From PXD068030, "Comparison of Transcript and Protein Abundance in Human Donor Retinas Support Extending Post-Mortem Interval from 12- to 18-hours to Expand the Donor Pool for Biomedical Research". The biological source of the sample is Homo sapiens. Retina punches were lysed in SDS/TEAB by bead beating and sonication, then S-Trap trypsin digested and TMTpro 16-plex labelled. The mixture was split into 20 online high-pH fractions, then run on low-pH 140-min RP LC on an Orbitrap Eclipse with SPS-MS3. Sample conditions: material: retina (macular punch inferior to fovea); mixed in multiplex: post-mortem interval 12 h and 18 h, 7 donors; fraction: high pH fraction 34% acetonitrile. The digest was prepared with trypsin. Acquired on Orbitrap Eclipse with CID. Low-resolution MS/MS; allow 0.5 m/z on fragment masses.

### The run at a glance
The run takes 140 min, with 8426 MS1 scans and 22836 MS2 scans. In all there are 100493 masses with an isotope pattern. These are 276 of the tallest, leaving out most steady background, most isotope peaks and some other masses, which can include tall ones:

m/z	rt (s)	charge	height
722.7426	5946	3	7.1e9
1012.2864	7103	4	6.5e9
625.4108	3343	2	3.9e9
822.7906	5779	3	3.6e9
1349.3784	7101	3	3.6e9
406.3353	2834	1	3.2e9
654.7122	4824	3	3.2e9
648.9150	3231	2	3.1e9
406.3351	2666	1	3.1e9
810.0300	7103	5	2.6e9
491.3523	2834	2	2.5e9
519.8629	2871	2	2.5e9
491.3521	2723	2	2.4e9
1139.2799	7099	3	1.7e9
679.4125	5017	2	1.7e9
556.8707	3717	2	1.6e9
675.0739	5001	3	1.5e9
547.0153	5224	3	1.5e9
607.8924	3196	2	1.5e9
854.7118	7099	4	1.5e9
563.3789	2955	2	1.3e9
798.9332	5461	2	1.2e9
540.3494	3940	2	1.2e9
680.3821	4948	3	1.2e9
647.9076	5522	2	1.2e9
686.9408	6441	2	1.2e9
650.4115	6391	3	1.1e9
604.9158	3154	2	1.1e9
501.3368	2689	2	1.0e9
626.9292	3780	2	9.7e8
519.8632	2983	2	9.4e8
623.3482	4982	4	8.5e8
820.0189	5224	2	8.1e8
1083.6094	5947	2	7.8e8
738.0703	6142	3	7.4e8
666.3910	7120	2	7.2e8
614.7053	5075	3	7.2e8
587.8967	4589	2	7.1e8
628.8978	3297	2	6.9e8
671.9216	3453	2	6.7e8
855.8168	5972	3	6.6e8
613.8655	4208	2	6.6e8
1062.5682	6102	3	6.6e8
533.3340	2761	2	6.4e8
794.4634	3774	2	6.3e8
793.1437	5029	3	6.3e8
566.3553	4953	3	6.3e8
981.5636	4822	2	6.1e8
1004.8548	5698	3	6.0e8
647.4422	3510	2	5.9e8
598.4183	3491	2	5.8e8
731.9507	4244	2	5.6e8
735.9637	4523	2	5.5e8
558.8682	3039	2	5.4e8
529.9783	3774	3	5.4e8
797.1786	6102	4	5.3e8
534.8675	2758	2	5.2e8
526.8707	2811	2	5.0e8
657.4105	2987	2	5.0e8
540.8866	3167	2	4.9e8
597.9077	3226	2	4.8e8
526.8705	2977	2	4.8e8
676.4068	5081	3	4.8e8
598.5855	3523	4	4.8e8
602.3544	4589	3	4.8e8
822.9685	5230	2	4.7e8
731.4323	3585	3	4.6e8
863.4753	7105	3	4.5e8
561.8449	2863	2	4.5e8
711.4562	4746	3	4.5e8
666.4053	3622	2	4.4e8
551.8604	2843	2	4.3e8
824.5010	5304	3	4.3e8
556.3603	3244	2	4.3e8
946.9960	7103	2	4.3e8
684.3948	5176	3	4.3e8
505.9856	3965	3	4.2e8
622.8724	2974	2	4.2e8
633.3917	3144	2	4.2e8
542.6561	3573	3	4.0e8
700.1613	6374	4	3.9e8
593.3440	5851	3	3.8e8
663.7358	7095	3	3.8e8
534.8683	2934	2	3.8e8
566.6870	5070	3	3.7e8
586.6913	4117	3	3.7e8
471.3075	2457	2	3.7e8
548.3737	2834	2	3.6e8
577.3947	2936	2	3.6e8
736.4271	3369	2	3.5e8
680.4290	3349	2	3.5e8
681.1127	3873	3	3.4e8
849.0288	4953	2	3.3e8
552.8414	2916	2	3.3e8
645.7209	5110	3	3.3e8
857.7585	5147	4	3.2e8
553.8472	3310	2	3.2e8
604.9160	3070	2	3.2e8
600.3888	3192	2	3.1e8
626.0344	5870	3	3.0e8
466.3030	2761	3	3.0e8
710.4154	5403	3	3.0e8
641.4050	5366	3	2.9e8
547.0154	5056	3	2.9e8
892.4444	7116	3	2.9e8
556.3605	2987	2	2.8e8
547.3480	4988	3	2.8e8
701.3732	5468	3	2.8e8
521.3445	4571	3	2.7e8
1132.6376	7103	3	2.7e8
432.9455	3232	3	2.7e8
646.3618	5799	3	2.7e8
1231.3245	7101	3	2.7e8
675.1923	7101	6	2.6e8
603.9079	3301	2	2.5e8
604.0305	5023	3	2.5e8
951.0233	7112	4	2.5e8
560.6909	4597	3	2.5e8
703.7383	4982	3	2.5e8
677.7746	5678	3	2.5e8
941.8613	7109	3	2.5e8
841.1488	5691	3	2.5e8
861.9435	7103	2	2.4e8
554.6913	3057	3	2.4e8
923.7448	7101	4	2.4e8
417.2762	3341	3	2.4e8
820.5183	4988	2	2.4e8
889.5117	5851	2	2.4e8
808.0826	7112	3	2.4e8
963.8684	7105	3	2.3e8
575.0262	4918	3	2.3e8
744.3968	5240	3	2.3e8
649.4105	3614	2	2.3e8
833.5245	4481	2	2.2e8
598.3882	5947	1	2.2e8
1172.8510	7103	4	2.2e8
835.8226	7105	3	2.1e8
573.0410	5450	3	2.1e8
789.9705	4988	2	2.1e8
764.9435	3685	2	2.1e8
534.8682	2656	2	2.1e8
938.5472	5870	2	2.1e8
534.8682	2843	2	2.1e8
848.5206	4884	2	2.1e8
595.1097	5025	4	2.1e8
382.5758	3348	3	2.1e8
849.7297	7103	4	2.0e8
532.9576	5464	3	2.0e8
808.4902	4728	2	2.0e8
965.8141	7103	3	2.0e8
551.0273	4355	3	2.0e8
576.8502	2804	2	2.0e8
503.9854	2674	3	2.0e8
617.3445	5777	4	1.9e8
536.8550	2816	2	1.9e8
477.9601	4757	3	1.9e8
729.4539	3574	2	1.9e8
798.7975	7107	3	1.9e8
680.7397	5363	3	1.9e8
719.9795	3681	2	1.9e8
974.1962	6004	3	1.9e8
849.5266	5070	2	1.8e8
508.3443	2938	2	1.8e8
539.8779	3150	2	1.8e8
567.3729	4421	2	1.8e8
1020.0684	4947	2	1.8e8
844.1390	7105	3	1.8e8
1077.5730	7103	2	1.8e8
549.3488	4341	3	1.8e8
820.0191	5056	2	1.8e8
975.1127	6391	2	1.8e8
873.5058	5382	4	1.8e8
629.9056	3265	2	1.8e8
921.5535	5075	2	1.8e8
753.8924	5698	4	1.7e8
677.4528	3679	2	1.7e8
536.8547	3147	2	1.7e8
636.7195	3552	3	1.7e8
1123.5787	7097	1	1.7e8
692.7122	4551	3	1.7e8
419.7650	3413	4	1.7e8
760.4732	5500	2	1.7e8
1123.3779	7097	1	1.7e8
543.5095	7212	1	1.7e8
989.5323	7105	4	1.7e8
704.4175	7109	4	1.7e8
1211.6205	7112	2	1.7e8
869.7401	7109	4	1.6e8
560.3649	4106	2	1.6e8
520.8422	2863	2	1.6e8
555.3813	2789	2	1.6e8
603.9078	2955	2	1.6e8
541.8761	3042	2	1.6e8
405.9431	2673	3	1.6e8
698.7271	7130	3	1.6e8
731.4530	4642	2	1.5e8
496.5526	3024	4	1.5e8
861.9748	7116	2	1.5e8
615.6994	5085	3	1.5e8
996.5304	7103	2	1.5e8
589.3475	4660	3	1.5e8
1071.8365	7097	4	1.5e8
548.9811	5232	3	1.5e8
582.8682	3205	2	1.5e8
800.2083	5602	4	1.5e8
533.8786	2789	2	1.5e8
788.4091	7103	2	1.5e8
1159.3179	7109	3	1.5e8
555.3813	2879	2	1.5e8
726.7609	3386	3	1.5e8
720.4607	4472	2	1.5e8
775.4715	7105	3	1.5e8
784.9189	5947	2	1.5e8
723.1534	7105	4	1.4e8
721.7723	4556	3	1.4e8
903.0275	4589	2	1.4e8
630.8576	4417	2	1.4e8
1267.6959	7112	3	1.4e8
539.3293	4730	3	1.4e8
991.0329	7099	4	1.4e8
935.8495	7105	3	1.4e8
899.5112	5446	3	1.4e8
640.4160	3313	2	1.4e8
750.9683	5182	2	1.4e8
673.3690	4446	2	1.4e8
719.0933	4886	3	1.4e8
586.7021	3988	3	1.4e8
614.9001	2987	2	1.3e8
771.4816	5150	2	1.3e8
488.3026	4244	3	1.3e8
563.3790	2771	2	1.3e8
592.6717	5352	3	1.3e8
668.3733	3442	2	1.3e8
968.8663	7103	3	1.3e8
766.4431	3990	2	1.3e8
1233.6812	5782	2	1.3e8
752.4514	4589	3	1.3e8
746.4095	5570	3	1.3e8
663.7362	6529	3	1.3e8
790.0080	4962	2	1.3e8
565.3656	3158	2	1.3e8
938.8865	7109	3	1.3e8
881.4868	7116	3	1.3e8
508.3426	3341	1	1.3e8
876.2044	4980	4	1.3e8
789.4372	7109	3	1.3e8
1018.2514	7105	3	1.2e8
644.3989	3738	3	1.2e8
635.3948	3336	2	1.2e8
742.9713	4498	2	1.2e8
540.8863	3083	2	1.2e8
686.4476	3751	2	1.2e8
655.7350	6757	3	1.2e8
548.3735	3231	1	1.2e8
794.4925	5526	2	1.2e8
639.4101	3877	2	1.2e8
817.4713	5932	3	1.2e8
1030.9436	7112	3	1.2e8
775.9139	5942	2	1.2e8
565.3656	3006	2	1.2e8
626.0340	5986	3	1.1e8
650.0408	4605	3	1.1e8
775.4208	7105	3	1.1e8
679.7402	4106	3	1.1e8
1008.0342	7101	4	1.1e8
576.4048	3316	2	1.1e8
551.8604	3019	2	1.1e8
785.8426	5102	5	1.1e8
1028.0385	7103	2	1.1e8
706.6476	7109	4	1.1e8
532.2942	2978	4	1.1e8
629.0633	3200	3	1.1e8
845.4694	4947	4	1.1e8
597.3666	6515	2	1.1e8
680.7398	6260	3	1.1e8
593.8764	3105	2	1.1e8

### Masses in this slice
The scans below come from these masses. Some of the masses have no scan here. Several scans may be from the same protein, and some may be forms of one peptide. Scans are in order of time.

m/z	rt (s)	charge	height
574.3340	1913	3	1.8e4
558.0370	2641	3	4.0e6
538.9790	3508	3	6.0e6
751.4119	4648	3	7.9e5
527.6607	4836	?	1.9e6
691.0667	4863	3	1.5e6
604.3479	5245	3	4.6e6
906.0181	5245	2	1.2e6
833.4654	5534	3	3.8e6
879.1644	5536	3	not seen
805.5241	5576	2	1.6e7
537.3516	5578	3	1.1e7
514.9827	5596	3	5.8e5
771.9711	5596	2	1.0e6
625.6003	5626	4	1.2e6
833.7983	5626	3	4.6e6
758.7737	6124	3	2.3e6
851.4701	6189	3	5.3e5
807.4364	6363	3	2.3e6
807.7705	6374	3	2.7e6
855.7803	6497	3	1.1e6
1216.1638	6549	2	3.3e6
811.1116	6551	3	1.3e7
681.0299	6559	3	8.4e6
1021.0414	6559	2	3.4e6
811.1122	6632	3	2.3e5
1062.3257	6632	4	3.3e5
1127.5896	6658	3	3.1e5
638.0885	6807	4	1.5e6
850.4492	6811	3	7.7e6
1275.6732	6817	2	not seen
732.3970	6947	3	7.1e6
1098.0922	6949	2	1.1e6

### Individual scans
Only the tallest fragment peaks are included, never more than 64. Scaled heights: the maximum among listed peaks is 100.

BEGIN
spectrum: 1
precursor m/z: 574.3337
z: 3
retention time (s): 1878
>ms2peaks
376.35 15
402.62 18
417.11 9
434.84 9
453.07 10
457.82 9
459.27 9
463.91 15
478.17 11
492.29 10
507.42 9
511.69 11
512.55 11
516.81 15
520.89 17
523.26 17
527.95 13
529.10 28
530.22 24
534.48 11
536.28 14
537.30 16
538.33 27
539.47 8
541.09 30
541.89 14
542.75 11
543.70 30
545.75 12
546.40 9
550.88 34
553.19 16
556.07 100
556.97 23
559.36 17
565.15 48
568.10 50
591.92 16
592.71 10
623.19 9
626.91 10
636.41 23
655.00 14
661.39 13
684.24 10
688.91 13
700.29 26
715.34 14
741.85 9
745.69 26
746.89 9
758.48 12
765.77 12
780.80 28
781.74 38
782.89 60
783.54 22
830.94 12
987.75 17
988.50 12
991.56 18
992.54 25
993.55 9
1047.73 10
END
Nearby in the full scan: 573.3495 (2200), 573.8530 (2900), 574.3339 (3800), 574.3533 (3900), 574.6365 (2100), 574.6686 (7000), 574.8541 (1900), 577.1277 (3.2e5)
Matched peaks: nothing assigned
Interpretation: unassigned

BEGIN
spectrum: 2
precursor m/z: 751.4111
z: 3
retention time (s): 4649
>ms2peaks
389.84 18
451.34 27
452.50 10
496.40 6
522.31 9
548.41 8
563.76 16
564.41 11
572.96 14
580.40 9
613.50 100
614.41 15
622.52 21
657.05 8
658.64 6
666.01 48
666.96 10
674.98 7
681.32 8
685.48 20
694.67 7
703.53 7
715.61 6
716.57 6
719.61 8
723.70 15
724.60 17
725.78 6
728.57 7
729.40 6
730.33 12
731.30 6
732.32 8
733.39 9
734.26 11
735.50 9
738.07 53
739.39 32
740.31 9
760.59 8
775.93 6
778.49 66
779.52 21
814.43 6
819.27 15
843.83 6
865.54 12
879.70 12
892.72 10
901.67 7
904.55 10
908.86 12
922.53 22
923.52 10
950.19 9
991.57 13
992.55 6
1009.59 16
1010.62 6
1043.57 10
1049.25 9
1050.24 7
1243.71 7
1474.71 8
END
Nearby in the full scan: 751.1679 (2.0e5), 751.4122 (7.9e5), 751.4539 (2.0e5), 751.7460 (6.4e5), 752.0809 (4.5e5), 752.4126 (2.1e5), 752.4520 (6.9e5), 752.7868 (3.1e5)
Matched peaks: 451.34 -> y1 | 580.40 -> y2 | 681.32 -> y3 | 778.49 -> y4 | 389.84 -> y4++ | 865.54 -> y5 | 922.53 -> y6 | 1009.59 -> y7 | 728.57 -> y11++ | 1043.57 -> b6 | 522.31 -> b6++ | 572.96 -> b7++ | 1243.71 -> b8 | 666.01 -> b9++ | 694.67 -> b10++ | 1474.71 -> b11 | 738.07 -> b11++ | 901.67 -> b14++ | 760.59 -> y4-H2O | 904.55 -> y6-H2O | 991.57 -> y7-H2O | 496.40 -> y7-H2O++ | 719.61 -> y11-H2O++ | 563.76 -> b7-H2O++ | 613.50 -> b8-H2O++ | 657.05 -> b9-H2O++ | 685.48 -> b10-H2O++ | 892.72 -> b14-H2O++ | 622.52 -> b8++ or a3 | 452.50 -> y1 isotope | 779.52 -> y4 isotope | 923.52 -> y6 isotope | 1010.62 -> y7 isotope
Interpretation: (tmtpro)-TLMM(ox)FVTVSGSPTEK(tmtpro)
Estimated probability: 70%
Lower-ranked matches: (tmtpro)-TLM(ox)MFVTVSGSPTEK(tmtpro) (prob. 30%)
Protein: LRP chaperone MESD (MESD, Q14696)

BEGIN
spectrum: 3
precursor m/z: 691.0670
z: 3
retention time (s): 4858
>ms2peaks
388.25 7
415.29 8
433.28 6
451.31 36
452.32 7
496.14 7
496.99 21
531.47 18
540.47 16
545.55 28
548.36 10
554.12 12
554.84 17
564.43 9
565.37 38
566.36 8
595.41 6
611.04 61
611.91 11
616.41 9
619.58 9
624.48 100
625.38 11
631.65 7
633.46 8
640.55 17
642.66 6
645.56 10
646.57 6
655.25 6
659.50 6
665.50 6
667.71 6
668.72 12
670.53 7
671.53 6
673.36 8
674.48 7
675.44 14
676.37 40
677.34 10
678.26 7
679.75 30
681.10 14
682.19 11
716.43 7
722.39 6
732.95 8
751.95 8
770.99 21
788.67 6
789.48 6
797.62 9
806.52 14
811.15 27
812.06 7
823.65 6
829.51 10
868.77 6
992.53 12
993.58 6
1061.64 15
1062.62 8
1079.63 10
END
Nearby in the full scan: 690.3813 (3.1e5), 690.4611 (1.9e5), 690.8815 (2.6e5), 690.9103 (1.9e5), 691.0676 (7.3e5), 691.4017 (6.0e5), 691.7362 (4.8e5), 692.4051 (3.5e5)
Matched peaks: 451.31 -> y1 | 565.37 -> y2 | 806.52 -> y4 | 716.43 -> b4 | 829.51 -> b5 | 633.46 -> b8++ | 548.36 -> y2-NH3 | 675.44 -> y3-H2O | 676.37 -> y3-NH3 | 624.48 -> b8-H2O++ | 681.10 -> b9-H2O++ | 496.99 -> b6++ or y5++ | 531.47 -> b7-H2O++ or y6-H2O++ | 540.47 -> y6++ or b7++ | 811.15 -> b11++ or y11-H2O++ | 992.53 -> y5 or b6 | 1061.64 -> y6-H2O or b7-H2O | 1079.63 -> y6 or b7 | 452.32 -> y1 isotope | 566.36 -> y2 isotope | 677.34 -> y3-NH3 isotope
Interpretation: (tmtpro)-QPSVIYSWIQNK(tmtpro)
Estimated probability: 99%
Protein: Nucleoporin NDC1 (NDC1, Q9BTX1)

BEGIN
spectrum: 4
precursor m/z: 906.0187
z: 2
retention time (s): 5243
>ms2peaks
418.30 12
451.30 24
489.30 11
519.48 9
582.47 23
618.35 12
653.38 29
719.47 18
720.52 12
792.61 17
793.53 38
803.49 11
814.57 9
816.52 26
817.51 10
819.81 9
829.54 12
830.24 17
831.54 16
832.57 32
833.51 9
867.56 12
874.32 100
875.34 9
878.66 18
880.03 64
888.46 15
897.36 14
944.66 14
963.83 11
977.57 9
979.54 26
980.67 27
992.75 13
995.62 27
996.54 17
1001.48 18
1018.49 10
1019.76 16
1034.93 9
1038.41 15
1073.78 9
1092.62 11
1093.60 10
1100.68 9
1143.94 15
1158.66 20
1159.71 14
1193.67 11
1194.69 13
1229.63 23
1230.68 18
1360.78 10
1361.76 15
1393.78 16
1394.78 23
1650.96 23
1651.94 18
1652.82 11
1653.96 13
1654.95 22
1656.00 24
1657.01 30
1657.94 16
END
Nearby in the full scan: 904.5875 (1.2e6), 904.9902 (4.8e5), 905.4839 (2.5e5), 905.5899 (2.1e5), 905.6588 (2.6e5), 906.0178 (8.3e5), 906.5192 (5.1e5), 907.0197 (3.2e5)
Matched peaks: 451.30 -> y1 | 582.47 -> y2 | 653.38 -> y3 | 816.52 -> y4 | 979.54 -> y5 | 1092.62 -> y6 | 1193.67 -> y7 | 1393.78 -> y9 | 418.30 -> b1 | 489.30 -> b2 | 618.35 -> b3 | 719.47 -> b4 | 832.57 -> b5 | 995.62 -> b6 | 1158.66 -> b7 | 1229.63 -> b8 | 1360.78 -> b9 | 814.57 -> b5-H2O | 977.57 -> b6-H2O | 817.51 -> y4 isotope | 833.51 -> b5 isotope | 996.54 -> b6 isotope | 1159.71 -> b7 isotope | 1230.68 -> b8 isotope
Interpretation: (tmtpro)-LAETLYYAMK(tmtpro)
Estimated probability: 99%
Protein: Annexin A5 (ANXA5, P08758)

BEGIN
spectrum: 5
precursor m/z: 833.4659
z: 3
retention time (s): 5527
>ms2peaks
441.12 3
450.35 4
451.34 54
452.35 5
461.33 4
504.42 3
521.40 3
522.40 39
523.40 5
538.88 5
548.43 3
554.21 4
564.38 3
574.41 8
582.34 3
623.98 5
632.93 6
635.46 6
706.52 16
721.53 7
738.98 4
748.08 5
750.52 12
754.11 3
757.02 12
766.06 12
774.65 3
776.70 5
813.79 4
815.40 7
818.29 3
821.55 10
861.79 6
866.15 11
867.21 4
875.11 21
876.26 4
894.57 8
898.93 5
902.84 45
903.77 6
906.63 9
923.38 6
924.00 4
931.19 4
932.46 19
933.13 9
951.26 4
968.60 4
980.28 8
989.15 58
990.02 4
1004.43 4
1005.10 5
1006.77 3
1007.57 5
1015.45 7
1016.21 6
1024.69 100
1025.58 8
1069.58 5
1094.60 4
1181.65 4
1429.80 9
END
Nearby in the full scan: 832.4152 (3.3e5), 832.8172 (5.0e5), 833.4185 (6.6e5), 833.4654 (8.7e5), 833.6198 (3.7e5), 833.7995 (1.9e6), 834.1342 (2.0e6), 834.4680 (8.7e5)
Matched peaks: 451.34 -> y1 | 522.40 -> y2 | 635.46 -> y3 | 750.52 -> y4 | 821.55 -> y5 | 968.60 -> y6 | 461.33 -> b2 | 574.41 -> b3 | 721.53 -> b4 | 906.63 -> b6 | 1007.57 -> b7 | 1094.60 -> b8 | 1181.65 -> b9 | 1429.80 -> b11 | 766.06 -> b12++ | 875.11 -> b14++ | 932.46 -> b15++ | 989.15 -> b16++ | 1024.69 -> b17++ | 632.93 -> b10-H2O++ | 706.52 -> b11-H2O++ | 757.02 -> b12-H2O++ | 866.15 -> b14-H2O++ | 452.35 -> y1 isotope | 523.40 -> y2 isotope
Interpretation: (tmtpro)-GVIFGQTSSTFTFADLAK(tmtpro)
Estimated probability: 99%
Protein: E3 SUMO-protein ligase RanBP2 (RANBP2, P49792)

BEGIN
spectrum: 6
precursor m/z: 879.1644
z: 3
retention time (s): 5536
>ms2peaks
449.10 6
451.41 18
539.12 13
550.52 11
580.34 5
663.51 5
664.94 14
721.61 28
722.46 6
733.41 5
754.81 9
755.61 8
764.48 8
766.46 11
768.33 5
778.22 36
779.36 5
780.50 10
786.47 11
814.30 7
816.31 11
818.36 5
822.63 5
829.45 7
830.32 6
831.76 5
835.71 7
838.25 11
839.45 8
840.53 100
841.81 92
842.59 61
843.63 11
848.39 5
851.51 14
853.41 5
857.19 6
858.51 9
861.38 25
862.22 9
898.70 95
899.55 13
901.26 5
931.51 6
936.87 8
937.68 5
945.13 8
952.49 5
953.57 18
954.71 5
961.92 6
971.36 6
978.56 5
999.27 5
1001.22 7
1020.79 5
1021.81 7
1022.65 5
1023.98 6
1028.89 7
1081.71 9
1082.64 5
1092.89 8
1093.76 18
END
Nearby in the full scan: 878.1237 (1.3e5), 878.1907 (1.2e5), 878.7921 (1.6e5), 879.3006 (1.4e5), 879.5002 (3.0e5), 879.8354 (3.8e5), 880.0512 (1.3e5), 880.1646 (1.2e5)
Matched peaks: 451.41 -> y1 | 580.34 -> y2 | 840.53 -> y4 | 953.57 -> y5 | 1081.71 -> y6 | 550.52 -> b2 | 664.94 -> b10++ | 721.61 -> b11++ | 778.22 -> b12++ | 841.81 -> b13++ | 898.70 -> b14++ | 954.71 -> y5 isotope
Interpretation: (tmtpro)-NMGAHSVVLDLLQIPYEK(tmtpro)
Estimated probability: 99%
Protein: Inositol 1,4,5-trisphosphate-gated calcium channel ITPR2 (ITPR2, Q14571)

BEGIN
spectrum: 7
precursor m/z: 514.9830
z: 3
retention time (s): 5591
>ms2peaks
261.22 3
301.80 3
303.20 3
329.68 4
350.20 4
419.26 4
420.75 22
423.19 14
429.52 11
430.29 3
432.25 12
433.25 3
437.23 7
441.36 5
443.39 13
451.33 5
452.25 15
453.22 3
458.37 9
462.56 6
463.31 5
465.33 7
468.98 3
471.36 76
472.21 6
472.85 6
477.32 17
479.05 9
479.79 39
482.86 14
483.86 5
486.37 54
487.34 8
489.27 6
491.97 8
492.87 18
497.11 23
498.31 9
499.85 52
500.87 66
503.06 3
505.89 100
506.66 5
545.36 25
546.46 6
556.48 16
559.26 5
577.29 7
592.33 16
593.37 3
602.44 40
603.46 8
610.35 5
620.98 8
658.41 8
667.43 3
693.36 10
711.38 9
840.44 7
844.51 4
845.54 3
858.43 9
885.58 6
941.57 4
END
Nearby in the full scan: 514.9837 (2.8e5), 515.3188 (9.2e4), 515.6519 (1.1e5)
Matched peaks: 303.20 -> y2 | 432.25 -> y3 | 545.36 -> y4 | 658.41 -> y5 | 329.68 -> y5++ | 844.51 -> y6 | 423.19 -> y6++ | 941.57 -> y7 | 471.36 -> y7++ | 489.27 -> b2 | 602.44 -> b3 | 885.58 -> b5 | 443.39 -> b5++ | 499.85 -> b6++ | 556.48 -> b7++ | 620.98 -> b8++ | 433.25 -> y3 isotope | 546.46 -> y4 isotope | 603.46 -> b3 isotope
Interpretation: (tmtpro)-ALLPWLLEQR
Estimated probability: 99%
Protein: tRNA (uracil-5-)-methyltransferase homolog A (TRMT2A, Q8IZ69)

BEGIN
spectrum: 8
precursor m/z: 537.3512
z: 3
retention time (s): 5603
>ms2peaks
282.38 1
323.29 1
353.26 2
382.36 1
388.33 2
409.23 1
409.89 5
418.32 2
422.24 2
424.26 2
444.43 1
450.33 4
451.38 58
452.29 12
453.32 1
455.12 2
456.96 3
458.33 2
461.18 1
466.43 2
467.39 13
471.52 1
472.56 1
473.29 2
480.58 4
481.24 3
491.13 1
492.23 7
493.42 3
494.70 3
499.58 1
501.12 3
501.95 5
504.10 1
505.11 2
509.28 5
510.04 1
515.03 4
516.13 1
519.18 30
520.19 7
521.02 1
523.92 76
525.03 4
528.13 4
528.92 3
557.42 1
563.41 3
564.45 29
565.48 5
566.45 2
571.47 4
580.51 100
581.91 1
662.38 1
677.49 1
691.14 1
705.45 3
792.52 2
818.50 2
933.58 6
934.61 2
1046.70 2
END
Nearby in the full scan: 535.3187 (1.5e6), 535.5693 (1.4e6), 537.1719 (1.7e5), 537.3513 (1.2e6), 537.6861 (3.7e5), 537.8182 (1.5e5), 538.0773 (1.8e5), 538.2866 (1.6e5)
Matched peaks: 451.38 -> y1 | 564.45 -> y2 | 705.45 -> b4 | 353.26 -> b4++ | 409.89 -> b5++ | 933.58 -> b6 | 467.39 -> b6++ | 523.92 -> b7++ | 580.51 -> b8++ | 515.03 -> b7-H2O++ | 571.47 -> b8-H2O++ | 452.29 -> y1 isotope | 565.48 -> y2 isotope | 934.61 -> b6 isotope
Interpretation: (tmtpro)-SSLLLDLIK(tmtpro)
Estimated probability: 99%
Protein: Retinal guanylyl cyclase 1 (GUCY2D, Q02846) (or a close relative)

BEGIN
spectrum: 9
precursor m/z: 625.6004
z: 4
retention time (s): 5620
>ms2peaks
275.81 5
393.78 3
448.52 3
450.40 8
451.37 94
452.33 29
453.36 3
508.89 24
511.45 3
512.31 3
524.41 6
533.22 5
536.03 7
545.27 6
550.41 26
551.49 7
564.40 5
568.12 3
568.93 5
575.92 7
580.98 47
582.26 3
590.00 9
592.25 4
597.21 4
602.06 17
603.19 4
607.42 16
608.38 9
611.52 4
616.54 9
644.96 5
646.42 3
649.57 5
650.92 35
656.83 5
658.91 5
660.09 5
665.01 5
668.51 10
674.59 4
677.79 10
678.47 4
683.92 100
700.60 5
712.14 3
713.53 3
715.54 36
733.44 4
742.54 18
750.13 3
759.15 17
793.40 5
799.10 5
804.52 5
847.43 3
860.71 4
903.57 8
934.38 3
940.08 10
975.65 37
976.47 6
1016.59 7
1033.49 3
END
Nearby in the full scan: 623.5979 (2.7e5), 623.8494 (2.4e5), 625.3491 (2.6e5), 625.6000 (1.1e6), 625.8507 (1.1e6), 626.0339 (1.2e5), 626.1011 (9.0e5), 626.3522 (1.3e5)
Matched peaks: 451.37 -> y1 | 550.41 -> y2 | 649.57 -> y9++ | 742.54 -> y10++ | 799.10 -> y11++ | 646.42 -> b3 | 804.52 -> b5 | 903.57 -> b6 | 508.89 -> b7++ | 602.06 -> b8++ | 715.54 -> b10++ | 759.15 -> b11++ | 940.08 -> b14++ | 975.65 -> b15++ | 452.33 -> y1 isotope | 551.49 -> y2 isotope
Interpretation: (tmtpro)-ELVTGVLWNLSSC(cam)DAVK(tmtpro)
Estimated probability: 99%
Protein: Plakophilin-4 (PKP4, Q99569)

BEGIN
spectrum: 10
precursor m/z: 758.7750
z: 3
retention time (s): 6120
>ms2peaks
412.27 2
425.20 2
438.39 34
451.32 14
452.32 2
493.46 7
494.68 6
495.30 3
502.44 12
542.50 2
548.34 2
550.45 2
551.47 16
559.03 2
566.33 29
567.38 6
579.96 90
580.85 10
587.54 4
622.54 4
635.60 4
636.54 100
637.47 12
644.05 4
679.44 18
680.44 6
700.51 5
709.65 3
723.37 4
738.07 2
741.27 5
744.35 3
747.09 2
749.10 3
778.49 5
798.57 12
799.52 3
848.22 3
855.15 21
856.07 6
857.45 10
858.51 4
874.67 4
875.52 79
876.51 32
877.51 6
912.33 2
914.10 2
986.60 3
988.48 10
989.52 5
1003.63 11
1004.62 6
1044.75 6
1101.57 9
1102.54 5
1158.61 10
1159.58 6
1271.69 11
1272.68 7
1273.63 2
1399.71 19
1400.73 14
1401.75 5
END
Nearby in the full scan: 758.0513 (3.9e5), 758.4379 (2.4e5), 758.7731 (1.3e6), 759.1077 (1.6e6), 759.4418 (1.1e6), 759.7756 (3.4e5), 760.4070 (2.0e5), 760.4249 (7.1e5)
Matched peaks: 451.32 -> y1 | 566.33 -> y2 | 679.44 -> y3 | 778.49 -> y4 | 875.52 -> y5 | 438.39 -> y5++ | 1003.63 -> y6 | 502.44 -> y6++ | 559.03 -> y7++ | 587.54 -> y8++ | 644.05 -> y9++ | 709.65 -> y10++ | 744.35 -> b3 | 857.45 -> b4 | 988.48 -> b5 | 1101.57 -> b6 | 551.47 -> b6++ | 1158.61 -> b7 | 579.96 -> b7++ | 1271.69 -> b8 | 636.54 -> b8++ | 1399.71 -> b9 | 749.10 -> b10++ | 798.57 -> b11++ | 855.15 -> b12++ | 548.34 -> y2-H2O | 986.60 -> y6-NH3 | 452.32 -> y1 isotope | 567.38 -> y2 isotope | 680.44 -> y3 isotope | 876.51 -> y5 isotope | 989.52 -> b5 isotope | 1004.62 -> y6 isotope | 1102.54 -> b6 isotope | 1159.58 -> b7 isotope | 1272.68 -> b8 isotope | 1400.73 -> b9 isotope
Interpretation: (tmtpro)-YEFLMLGIQPVIDK(tmtpro)
Estimated probability: 99%
Protein: Disheveled-associated activator of morphogenesis 1 (DAAM1, Q9Y4D1) (or a close relative)

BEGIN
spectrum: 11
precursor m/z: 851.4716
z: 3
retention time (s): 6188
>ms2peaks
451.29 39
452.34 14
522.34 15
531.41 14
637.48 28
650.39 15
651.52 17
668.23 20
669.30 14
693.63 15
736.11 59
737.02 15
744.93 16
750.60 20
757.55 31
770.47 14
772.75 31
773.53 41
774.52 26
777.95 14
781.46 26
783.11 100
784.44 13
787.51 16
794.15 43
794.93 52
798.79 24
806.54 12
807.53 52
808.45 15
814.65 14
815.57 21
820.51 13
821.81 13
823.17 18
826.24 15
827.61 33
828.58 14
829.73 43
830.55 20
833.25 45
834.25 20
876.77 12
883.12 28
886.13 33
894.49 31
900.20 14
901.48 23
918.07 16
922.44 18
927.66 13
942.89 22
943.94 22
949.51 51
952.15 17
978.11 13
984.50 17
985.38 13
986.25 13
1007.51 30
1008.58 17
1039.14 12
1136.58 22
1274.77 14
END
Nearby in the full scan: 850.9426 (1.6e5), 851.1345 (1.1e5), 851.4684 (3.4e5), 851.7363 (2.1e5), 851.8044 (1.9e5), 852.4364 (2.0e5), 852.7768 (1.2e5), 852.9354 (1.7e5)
Matched peaks: 668.23 -> y5 | 781.46 -> y6 | 894.49 -> y7 | 1007.51 -> y8 | 1136.58 -> y9 | 637.48 -> y10++ | 826.24 -> y13++ | 531.41 -> b2 | 901.48 -> b6 | 772.75 -> b11++ | 829.73 -> b12++ | 886.13 -> b13++ | 986.25 -> b15++ | 820.51 -> b12-H2O++ | 1008.58 -> y8 isotope
Interpretation: (tmtpro)-LLPGSEYLTHELLLSC(cam)VFR as its M+1 isotope
Estimated probability: 99%
Protein: RNA polymerase II-associated protein 1 (RPAP1, Q9BWH6)

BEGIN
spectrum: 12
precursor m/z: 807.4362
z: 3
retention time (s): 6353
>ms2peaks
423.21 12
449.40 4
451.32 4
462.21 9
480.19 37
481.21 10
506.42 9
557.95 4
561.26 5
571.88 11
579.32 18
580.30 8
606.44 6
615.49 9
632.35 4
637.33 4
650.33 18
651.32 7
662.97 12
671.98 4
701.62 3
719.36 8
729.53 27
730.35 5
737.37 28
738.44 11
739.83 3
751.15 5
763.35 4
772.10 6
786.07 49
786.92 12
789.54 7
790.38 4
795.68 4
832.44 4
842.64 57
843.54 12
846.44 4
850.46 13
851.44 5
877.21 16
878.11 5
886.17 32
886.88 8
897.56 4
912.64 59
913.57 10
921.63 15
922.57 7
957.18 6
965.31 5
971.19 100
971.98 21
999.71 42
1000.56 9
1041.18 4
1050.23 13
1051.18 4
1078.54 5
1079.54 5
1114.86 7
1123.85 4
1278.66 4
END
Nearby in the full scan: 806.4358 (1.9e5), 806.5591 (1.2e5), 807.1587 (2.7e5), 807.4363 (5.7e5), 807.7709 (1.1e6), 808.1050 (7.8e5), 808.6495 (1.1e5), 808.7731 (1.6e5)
Matched peaks: 423.21 -> y3 | 480.19 -> y4 | 579.32 -> y5 | 650.33 -> y6 | 737.37 -> y7 | 850.46 -> y8 | 1078.54 -> y10 | 1278.66 -> y12 | 897.56 -> b6 | 449.40 -> b6++ | 506.42 -> b7++ | 571.88 -> b8++ | 615.49 -> b9++ | 671.98 -> b10++ | 729.53 -> b11++ | 786.07 -> b12++ | 842.64 -> b13++ | 886.17 -> b14++ | 921.63 -> b15++ | 971.19 -> b16++ | 999.71 -> b17++ | 1050.23 -> b18++ | 462.21 -> y4-H2O | 561.26 -> y5-H2O | 632.35 -> y6-H2O | 719.36 -> y7-H2O | 832.44 -> y8-H2O | 662.97 -> b10-H2O++ | 912.64 -> b15-H2O++ | 481.21 -> y4 isotope | 580.30 -> y5 isotope | 651.32 -> y6 isotope | 738.44 -> y7 isotope | 851.44 -> y8 isotope
Interpretation: (tmtpro)-HAAEIANMSLDILSAVGTFR
Estimated probability: 99%
Protein: Retinal guanylyl cyclase 1 (GUCY2D, Q02846)

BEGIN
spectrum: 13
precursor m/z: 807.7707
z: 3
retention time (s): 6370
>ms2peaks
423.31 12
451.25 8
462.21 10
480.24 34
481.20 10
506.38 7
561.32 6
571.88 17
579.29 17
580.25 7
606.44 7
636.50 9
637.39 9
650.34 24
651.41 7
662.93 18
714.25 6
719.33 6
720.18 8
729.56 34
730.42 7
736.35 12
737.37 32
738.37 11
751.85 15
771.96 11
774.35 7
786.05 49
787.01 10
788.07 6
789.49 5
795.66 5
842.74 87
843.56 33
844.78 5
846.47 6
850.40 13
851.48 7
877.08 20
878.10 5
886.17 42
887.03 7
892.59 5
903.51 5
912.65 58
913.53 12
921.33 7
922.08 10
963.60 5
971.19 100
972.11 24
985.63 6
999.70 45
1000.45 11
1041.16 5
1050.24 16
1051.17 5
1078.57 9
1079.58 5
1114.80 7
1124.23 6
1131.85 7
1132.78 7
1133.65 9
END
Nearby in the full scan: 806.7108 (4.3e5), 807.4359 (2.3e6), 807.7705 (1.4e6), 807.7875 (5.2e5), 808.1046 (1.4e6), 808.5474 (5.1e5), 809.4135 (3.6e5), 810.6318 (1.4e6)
Matched peaks: 423.31 -> y3 | 480.24 -> y4 | 579.29 -> y5 | 650.34 -> y6 | 737.37 -> y7 | 850.40 -> y8 | 963.60 -> y9 | 1078.57 -> y10 | 506.38 -> b7++ | 571.88 -> b8++ | 729.56 -> b11++ | 786.05 -> b12++ | 842.74 -> b13++ | 886.17 -> b14++ | 971.19 -> b16++ | 999.70 -> b17++ | 1050.24 -> b18++ | 462.21 -> y4-H2O | 561.32 -> y5-H2O | 719.33 -> y7-H2O | 662.93 -> b10-H2O++ | 877.08 -> b14-H2O++ | 912.65 -> b15-H2O++ | 481.20 -> y4 isotope | 580.25 -> y5 isotope | 651.41 -> y6 isotope | 738.37 -> y7 isotope | 851.48 -> y8 isotope | 1079.58 -> y10 isotope
Interpretation: (tmtpro)-HAAEIANMSLDILSAVGTFR as its M+1 isotope
Estimated probability: 99%
Protein: Retinal guanylyl cyclase 1 (GUCY2D, Q02846)

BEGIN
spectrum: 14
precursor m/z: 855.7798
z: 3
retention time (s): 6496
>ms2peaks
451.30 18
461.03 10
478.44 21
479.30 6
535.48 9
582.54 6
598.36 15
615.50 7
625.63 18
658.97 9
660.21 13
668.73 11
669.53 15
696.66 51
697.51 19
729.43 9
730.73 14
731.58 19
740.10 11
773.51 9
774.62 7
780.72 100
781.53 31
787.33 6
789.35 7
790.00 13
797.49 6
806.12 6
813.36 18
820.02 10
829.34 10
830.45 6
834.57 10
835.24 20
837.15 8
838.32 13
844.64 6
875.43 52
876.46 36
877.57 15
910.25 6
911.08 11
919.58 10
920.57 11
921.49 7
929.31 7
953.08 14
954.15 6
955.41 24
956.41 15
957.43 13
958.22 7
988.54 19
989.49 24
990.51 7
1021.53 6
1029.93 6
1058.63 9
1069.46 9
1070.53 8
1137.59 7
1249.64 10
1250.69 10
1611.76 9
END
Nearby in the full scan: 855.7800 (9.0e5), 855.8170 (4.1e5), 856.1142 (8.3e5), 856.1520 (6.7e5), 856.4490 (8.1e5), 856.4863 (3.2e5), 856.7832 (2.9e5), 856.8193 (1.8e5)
Matched peaks: 451.30 -> y1 | 598.36 -> y2 | 729.43 -> y3 | 955.41 -> y5 | 478.44 -> y5++ | 1069.46 -> y6 | 535.48 -> y6++ | 615.50 -> y7++ | 658.97 -> y8++ | 773.51 -> b4 | 920.57 -> b5 | 1021.53 -> b6 | 1249.64 -> b8 | 625.63 -> b8++ | 668.73 -> b9++ | 806.12 -> b11++ | 740.10 -> b10-H2O++ | 660.21 -> b3 or b9-H2O++ | 921.49 -> b5 isotope | 956.41 -> y5 isotope
Interpretation: (tmtpro)-LLELFTDLSC(cam)NPEMM(ox)K(tmtpro)
Estimated probability: 70%
Lower-ranked matches: (tmtpro)-LLELFTDLSC(cam)NPEM(ox)MK(tmtpro) (prob. 20%)
Protein: BRO1 domain-containing protein BROX (BROX, Q5VW32)

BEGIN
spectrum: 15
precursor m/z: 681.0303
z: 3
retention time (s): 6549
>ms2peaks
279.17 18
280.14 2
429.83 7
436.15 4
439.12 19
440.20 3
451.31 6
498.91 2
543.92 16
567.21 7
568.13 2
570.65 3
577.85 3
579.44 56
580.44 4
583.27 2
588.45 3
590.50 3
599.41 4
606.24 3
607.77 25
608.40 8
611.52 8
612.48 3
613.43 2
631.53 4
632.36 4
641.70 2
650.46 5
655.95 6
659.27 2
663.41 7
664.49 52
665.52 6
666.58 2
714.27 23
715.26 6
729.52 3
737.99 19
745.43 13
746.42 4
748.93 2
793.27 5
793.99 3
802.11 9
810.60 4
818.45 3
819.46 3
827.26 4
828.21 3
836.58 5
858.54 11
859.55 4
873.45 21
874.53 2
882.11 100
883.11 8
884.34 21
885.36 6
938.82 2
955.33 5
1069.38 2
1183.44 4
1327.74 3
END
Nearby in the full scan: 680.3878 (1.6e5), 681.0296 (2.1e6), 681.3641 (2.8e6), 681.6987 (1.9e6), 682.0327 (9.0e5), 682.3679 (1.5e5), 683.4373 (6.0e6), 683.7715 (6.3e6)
Matched peaks: 279.17 -> y2 | 439.12 -> y3 | 567.21 -> y4 | 714.27 -> y5 | 827.26 -> y6 | 884.34 -> y7 | 955.33 -> y8 | 1069.38 -> y9 | 1183.44 -> y10 | 632.36 -> b3 | 745.43 -> b4 | 858.54 -> b5 | 543.92 -> b7++ | 579.44 -> b8++ | 607.77 -> b9++ | 1327.74 -> b10 | 664.49 -> b10++ | 737.99 -> b11++ | 802.11 -> b12++ | 882.11 -> b13++ | 873.45 -> b13-H2O++ or b13-NH3++ | 440.20 -> y3 isotope | 568.13 -> y4 isotope | 715.26 -> y5 isotope | 746.42 -> b4 isotope | 828.21 -> y6 isotope | 859.55 -> b5 isotope | 885.36 -> y7 isotope
Interpretation: (tmtpro)-LDVLINNAGIFQC(cam)PY
Estimated probability: 99%
Protein: Retinol dehydrogenase 14 (RDH14, Q9HBH5)

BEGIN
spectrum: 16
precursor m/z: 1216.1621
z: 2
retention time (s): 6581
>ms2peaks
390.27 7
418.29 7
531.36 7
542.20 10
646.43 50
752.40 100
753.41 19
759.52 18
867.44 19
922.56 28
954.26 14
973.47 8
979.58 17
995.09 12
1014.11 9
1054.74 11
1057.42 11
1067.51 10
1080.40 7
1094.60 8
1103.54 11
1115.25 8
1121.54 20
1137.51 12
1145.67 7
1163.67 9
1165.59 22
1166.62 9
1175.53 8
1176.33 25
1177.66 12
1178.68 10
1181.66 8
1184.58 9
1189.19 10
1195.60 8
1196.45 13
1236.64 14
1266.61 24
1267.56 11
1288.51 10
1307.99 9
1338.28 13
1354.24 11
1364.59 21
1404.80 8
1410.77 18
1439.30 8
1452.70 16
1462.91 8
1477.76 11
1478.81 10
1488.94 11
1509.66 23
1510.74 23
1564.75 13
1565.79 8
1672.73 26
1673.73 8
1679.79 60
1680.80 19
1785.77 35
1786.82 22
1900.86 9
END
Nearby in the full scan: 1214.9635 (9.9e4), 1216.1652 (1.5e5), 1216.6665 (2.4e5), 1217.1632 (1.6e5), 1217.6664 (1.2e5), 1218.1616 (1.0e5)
Matched peaks: 752.40 -> y6 | 867.44 -> y7 | 954.26 -> y8 | 1067.51 -> y9 | 1195.60 -> y10 | 1266.61 -> y11 | 1452.70 -> y12 | 1509.66 -> y13 | 1672.73 -> y14 | 1785.77 -> y15 | 1900.86 -> y16 | 418.29 -> b1 | 531.36 -> b2 | 646.43 -> b3 | 759.52 -> b4 | 922.56 -> b5 | 979.58 -> b6 | 1165.59 -> b7 | 1236.64 -> b8 | 1364.59 -> b9 | 1477.76 -> b10 | 1564.75 -> b11 | 1679.79 -> b12 | 1177.66 -> y10-H2O | 390.27 -> a1 | 1137.51 -> a7 | 753.41 -> y6 isotope | 1166.62 -> b7 isotope | 1178.68 -> y10-H2O isotope | 1267.56 -> y11 isotope | 1478.81 -> b10 isotope | 1510.74 -> y13 isotope | 1565.79 -> b11 isotope | 1673.73 -> y14 isotope | 1680.80 -> b12 isotope | 1786.82 -> y15 isotope
Interpretation: (tmtpro)-LLDLYGWAQLSDTYVTLR
Estimated probability: 99%
Protein: Beta-adducin (ADD2, P35612)

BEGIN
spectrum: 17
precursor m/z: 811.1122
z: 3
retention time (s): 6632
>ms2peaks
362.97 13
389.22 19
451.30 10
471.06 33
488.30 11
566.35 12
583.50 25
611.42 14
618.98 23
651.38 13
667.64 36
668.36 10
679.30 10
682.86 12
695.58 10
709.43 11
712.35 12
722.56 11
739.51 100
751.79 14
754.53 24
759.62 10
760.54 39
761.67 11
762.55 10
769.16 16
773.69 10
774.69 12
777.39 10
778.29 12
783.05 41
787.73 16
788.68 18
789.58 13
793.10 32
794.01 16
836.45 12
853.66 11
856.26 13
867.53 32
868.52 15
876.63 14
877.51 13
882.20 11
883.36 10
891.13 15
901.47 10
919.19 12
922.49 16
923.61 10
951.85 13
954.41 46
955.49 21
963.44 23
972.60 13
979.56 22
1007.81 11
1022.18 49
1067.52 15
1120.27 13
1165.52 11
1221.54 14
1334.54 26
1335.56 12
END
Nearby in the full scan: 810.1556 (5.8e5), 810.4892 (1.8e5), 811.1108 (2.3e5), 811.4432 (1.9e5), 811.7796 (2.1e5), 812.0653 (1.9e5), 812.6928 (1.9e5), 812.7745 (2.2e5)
Same neutral mass as scan 16, at another charge. Shared peaks include scan 16's b5, b6, b7, y7, y8 and y9.
Matched peaks: 389.22 -> y3 | 488.30 -> y4 | 651.38 -> y5 | 867.53 -> y7 | 954.41 -> y8 | 1067.52 -> y9 | 1007.81 -> y17++ | 922.49 -> b5 | 979.56 -> b6 | 1165.52 -> b7 | 682.86 -> b9++ | 739.51 -> b10++ | 783.05 -> b11++ | 891.13 -> b13++ | 972.60 -> b14++ | 1022.18 -> b15++ | 963.44 -> b14-H2O++ | 1120.27 -> b17-H2O++ | 868.52 -> y7 isotope | 923.61 -> b5 isotope | 955.49 -> y8 isotope
Interpretation: (tmtpro)-LLDLYGWAQLSDTYVTLR
Estimated probability: 99%
Protein: Beta-adducin (ADD2, P35612)

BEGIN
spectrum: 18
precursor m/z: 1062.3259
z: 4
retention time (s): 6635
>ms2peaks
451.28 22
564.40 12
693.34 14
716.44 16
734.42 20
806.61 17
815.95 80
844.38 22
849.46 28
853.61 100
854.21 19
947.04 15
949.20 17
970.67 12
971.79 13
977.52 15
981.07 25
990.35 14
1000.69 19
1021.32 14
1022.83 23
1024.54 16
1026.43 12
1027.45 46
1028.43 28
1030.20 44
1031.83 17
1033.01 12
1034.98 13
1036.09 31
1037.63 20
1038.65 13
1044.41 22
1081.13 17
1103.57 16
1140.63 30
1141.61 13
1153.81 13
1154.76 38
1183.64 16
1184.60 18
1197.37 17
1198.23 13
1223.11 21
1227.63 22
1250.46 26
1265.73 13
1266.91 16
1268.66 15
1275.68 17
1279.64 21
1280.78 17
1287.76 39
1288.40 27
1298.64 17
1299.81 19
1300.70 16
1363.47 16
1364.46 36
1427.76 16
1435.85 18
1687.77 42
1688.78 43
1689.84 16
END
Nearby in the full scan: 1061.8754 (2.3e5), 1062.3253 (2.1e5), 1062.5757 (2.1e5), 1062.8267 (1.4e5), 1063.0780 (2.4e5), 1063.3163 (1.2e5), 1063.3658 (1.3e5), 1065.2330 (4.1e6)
Matched peaks: 970.67 -> y9 | 1027.45 -> y10 | 1140.63 -> y11 | 1287.76 -> y12 | 1687.77 -> y16 | 844.38 -> y16++ | 1031.83 -> b13++ | 1081.13 -> b14++ | 1223.11 -> b16++ | 815.95 -> b16+++ | 1279.64 -> b17++ | 853.61 -> b17+++ | 1036.09 -> b22+++ | 1197.37 -> b27+++ | 1299.81 -> y21-H2O++ | 1268.66 -> b9-H2O | 1028.43 -> y10 isotope | 1141.61 -> y11 isotope | 1688.78 -> y16 isotope
Interpretation: (tmtpro)-LGFYGLDESDLDK(tmtpro)VFHLPTTTFIGGQESALPLR as its M+1 isotope
Estimated probability: 90%
Protein: 2-oxoglutarate dehydrogenase complex component E1 (OGDH, Q02218)

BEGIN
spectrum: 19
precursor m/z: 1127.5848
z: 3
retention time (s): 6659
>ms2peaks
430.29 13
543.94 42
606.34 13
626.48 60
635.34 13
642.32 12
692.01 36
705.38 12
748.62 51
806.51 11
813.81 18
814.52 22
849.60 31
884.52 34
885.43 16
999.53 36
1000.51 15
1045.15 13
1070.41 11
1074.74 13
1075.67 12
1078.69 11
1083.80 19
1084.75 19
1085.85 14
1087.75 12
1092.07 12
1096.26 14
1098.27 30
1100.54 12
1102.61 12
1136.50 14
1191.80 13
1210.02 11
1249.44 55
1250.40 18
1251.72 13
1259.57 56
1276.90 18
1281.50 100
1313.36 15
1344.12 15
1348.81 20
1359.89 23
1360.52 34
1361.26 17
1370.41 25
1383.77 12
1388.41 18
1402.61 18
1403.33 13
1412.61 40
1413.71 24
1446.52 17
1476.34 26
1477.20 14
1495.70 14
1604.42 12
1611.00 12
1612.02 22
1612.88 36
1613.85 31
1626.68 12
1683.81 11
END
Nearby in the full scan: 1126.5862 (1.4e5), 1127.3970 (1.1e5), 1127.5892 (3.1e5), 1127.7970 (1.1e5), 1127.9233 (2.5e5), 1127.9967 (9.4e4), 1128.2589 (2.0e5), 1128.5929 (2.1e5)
Matched peaks: 430.29 -> y4 | 642.32 -> y6 | 884.52 -> y8 | 999.53 -> y9 | 1136.50 -> y10 | 1412.61 -> y12 | 1612.88 -> y14 | 1683.81 -> y15 | 1388.41 -> y25++ | 606.34 -> b3 | 705.38 -> b4 | 806.51 -> b5 | 692.01 -> b10++ | 748.62 -> b11++ | 849.60 -> b13++ | 1191.80 -> b19++ | 1249.44 -> b20++ | 1313.36 -> b21++ | 1370.41 -> b22++ | 1476.34 -> b24++ | 1251.72 -> b9-H2O | 1361.26 -> b22-H2O++ | 1495.70 -> y27++ or b11 | 885.43 -> y8 isotope | 1000.51 -> y9 isotope | 1413.71 -> y12 isotope | 1613.85 -> y14 isotope
Interpretation: (tmtpro)-SVDVTNTTFLLMAASIYLHDQNPDAALR
Estimated probability: 99%
Protein: Coatomer subunit epsilon (COPE, O14579)

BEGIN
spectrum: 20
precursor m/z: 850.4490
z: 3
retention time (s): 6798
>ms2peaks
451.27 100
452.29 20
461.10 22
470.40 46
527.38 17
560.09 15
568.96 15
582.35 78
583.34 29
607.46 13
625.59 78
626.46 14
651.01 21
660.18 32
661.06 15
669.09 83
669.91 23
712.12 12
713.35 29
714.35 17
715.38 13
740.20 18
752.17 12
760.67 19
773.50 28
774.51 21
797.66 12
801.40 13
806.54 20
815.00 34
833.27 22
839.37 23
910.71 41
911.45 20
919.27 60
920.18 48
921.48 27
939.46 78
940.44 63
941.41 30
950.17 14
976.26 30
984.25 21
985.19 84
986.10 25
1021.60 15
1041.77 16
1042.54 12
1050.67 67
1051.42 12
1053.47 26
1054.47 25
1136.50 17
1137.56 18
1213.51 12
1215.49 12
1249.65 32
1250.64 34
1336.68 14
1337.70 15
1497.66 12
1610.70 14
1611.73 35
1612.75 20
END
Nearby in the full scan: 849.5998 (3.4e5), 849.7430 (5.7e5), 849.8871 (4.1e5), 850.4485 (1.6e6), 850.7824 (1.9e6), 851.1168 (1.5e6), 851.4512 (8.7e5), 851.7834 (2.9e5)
Matched peaks: 451.27 -> y1 | 582.35 -> y2 | 713.35 -> y3 | 939.46 -> y5 | 470.40 -> y5++ | 1053.47 -> y6 | 527.38 -> y6++ | 1213.51 -> y7 | 607.46 -> y7++ | 651.01 -> y8++ | 773.50 -> b4 | 1021.60 -> b6 | 1136.50 -> b7 | 568.96 -> b7++ | 1249.65 -> b8 | 625.59 -> b8++ | 1336.68 -> b9 | 669.09 -> b9++ | 1610.70 -> b11 | 919.27 -> b13++ | 921.48 -> y5-H2O | 452.29 -> y1 isotope | 583.34 -> y2 isotope | 714.35 -> y3 isotope
Interpretation: (tmtpro)-LLELFTDLSC(cam)NPEMMK(tmtpro)
Estimated probability: 99%
Protein: BRO1 domain-containing protein BROX (BROX, Q5VW32)

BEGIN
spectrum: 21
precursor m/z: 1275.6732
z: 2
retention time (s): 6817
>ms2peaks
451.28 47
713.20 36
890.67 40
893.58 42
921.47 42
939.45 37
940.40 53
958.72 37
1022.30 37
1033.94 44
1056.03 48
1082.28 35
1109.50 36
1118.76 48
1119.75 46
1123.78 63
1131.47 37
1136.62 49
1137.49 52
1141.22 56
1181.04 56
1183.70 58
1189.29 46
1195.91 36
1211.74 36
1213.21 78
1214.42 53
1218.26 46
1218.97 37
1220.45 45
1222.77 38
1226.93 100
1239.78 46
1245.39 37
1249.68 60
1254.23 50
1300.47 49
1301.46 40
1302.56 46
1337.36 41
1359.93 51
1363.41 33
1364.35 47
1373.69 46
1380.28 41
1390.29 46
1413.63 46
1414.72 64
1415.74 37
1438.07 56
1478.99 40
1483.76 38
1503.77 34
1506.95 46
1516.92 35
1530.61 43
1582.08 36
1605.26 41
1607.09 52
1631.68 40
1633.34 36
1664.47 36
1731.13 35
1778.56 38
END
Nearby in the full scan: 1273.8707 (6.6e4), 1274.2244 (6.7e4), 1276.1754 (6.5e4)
Matched peaks: 451.28 -> y1 | 939.45 -> y5 | 1300.47 -> y8 | 1413.63 -> y9 | 1136.62 -> b7 | 1249.68 -> b8 | 1301.46 -> y8 isotope
Interpretation: (tmtpro)-LLELFTDLSC(cam)NPEMMK(tmtpro) as its M+1 isotope
Estimated probability: 65%
Protein: BRO1 domain-containing protein BROX (BROX, Q5VW32), if the peptide is right

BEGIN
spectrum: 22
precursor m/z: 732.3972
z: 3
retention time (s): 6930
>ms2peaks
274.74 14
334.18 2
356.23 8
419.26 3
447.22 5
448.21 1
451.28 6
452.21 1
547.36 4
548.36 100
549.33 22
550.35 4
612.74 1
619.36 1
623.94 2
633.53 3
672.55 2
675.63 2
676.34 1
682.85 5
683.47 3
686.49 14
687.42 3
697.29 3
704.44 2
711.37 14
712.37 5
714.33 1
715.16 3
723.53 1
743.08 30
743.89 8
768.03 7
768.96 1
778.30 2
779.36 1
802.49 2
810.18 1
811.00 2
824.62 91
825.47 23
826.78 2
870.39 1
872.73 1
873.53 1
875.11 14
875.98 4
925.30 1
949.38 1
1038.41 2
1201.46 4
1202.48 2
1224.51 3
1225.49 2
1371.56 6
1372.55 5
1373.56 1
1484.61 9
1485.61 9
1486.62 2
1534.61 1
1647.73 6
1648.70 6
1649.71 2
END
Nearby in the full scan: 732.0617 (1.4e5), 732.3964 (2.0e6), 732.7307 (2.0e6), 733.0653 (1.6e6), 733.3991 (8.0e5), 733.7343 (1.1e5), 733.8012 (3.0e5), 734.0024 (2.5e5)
Matched peaks: 451.28 -> y1 | 548.36 -> y2 | 274.74 -> y2++ | 711.37 -> y3 | 356.23 -> y3++ | 697.29 -> y8++ | 875.11 -> y11++ | 447.22 -> b4 | 949.38 -> b8 | 1224.51 -> b10 | 1371.56 -> b11 | 686.49 -> b11++ | 1484.61 -> b12 | 743.08 -> b12++ | 1647.73 -> b13 | 419.26 -> a4 | 824.62 -> y4 or b13++ | 448.21 -> b4 isotope | 452.21 -> y1 isotope | 549.33 -> y2 isotope | 712.37 -> y3 isotope | 1225.49 -> b10 isotope | 1372.55 -> b11 isotope | 1485.61 -> b12 isotope | 1648.70 -> b13 isotope
Interpretation: YGLIPEEFFQFLYPK(tmtpro)
Estimated probability: 99%
Protein: ATP synthase peripheral stalk subunit b, mitochondrial (ATP5PB, P24539)

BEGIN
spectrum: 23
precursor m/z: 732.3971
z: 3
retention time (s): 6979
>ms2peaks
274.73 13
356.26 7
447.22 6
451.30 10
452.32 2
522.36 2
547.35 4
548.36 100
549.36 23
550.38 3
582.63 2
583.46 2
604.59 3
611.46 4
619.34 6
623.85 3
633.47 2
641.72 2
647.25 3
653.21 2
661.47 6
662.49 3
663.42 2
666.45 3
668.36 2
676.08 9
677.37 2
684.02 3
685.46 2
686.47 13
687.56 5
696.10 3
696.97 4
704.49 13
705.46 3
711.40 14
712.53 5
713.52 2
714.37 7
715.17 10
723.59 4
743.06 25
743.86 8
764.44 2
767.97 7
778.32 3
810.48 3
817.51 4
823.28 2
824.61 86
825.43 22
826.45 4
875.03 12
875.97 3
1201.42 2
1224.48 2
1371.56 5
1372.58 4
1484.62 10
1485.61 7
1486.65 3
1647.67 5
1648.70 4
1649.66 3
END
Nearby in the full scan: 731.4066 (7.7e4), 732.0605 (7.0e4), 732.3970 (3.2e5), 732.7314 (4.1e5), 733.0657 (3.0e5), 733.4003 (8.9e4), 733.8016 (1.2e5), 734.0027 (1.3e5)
Same precursor as scan 22. Shared peaks include that scan's b12++, b13, y1, y2, y2++, y3, y3++ and y11++.
Matched peaks: 451.30 -> y1 | 548.36 -> y2 | 274.73 -> y2++ | 711.40 -> y3 | 356.26 -> y3++ | 623.85 -> y7++ | 875.03 -> y11++ | 447.22 -> b4 | 1224.48 -> b10 | 1371.56 -> b11 | 686.47 -> b11++ | 1484.62 -> b12 | 743.06 -> b12++ | 1647.67 -> b13 | 677.37 -> b11-H2O++ | 824.61 -> b13++ or y4 | 452.32 -> y1 isotope | 549.36 -> y2 isotope | 712.53 -> y3 isotope | 1372.58 -> b11 isotope | 1485.61 -> b12 isotope | 1648.70 -> b13 isotope
Interpretation: YGLIPEEFFQFLYPK(tmtpro)
Estimated probability: 99%
Protein: ATP synthase peripheral stalk subunit b, mitochondrial (ATP5PB, P24539)

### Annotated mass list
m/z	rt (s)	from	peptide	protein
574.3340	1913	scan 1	no label	-
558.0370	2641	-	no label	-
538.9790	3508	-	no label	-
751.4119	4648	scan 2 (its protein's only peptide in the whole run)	(tmtpro)-TLMM(ox)FVTVSGSPTEK(tmtpro) (site uncertain)	MESD (rests on one peptide)
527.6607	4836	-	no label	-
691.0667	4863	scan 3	(tmtpro)-QPSVIYSWIQNK(tmtpro)	NDC1
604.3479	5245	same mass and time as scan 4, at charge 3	(tmtpro)-LAETLYYAMK(tmtpro)	ANXA5
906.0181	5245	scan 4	(tmtpro)-LAETLYYAMK(tmtpro)	ANXA5
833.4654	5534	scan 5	(tmtpro)-GVIFGQTSSTFTFADLAK(tmtpro)	RANBP2
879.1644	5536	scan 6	(tmtpro)-NMGAHSVVLDLLQIPYEK(tmtpro)	ITPR2
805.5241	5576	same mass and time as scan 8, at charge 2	(tmtpro)-SSLLLDLIK(tmtpro)	GUCY2D (or a close relative)
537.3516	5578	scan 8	(tmtpro)-SSLLLDLIK(tmtpro)	GUCY2D (or a close relative)
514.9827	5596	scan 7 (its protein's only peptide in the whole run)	(tmtpro)-ALLPWLLEQR	TRMT2A (rests on one peptide)
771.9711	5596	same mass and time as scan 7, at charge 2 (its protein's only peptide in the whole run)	(tmtpro)-ALLPWLLEQR	TRMT2A (rests on one peptide)
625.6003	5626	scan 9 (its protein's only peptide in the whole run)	(tmtpro)-ELVTGVLWNLSSC(cam)DAVK(tmtpro)	PKP4 (rests on one peptide)
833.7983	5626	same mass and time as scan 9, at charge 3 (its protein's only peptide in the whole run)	(tmtpro)-ELVTGVLWNLSSC(cam)DAVK(tmtpro)	PKP4 (rests on one peptide)
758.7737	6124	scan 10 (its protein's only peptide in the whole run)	(tmtpro)-YEFLMLGIQPVIDK(tmtpro)	DAAM1 (or a close relative) (rests on one peptide)
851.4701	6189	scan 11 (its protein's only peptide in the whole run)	(tmtpro)-LLPGSEYLTHELLLSC(cam)VFR as its M+1 isotope	RPAP1 (rests on one peptide)
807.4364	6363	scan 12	(tmtpro)-HAAEIANMSLDILSAVGTFR	GUCY2D
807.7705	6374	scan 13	(tmtpro)-HAAEIANMSLDILSAVGTFR as its M+1 isotope	GUCY2D
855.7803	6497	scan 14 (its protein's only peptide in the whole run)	(tmtpro)-LLELFTDLSC(cam)NPEMM(ox)K(tmtpro) (site uncertain)	BROX (rests on one peptide)
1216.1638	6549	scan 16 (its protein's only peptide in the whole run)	(tmtpro)-LLDLYGWAQLSDTYVTLR	ADD2 (rests on one peptide)
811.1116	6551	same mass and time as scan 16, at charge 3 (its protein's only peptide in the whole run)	(tmtpro)-LLDLYGWAQLSDTYVTLR	ADD2 (rests on one peptide)
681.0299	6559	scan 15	(tmtpro)-LDVLINNAGIFQC(cam)PY	RDH14
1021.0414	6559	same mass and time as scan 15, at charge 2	(tmtpro)-LDVLINNAGIFQC(cam)PY	RDH14
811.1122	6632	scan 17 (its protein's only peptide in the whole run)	(tmtpro)-LLDLYGWAQLSDTYVTLR	ADD2 (rests on one peptide)
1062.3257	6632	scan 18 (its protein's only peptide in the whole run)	(tmtpro)-LGFYGLDESDLDK(tmtpro)VFHLPTTTFIGGQESALPLR as its M+1 isotope	OGDH (rests on one peptide)
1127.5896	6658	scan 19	(tmtpro)-SVDVTNTTFLLMAASIYLHDQNPDAALR	COPE
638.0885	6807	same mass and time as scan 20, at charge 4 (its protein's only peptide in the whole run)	(tmtpro)-LLELFTDLSC(cam)NPEMMK(tmtpro)	BROX (rests on one peptide)
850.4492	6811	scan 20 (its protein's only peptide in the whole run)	(tmtpro)-LLELFTDLSC(cam)NPEMMK(tmtpro)	BROX (rests on one peptide)
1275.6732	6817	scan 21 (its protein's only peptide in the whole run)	(tmtpro)-LLELFTDLSC(cam)NPEMMK(tmtpro) as its M+1 isotope (uncertain)	BROX, if the peptide is right (rests on one peptide)
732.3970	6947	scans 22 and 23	YGLIPEEFFQFLYPK(tmtpro)	ATP5PB
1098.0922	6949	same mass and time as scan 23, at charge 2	YGLIPEEFFQFLYPK(tmtpro)	ATP5PB

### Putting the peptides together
- Scans 8, 12 and 13: 2 peptides of Retinal guanylyl cyclase 1 (GUCY2D, Q02846). These scans cover residues 644-652 and 945-964 of its 1103 residues. 1 of the peptides could also come from a close relative.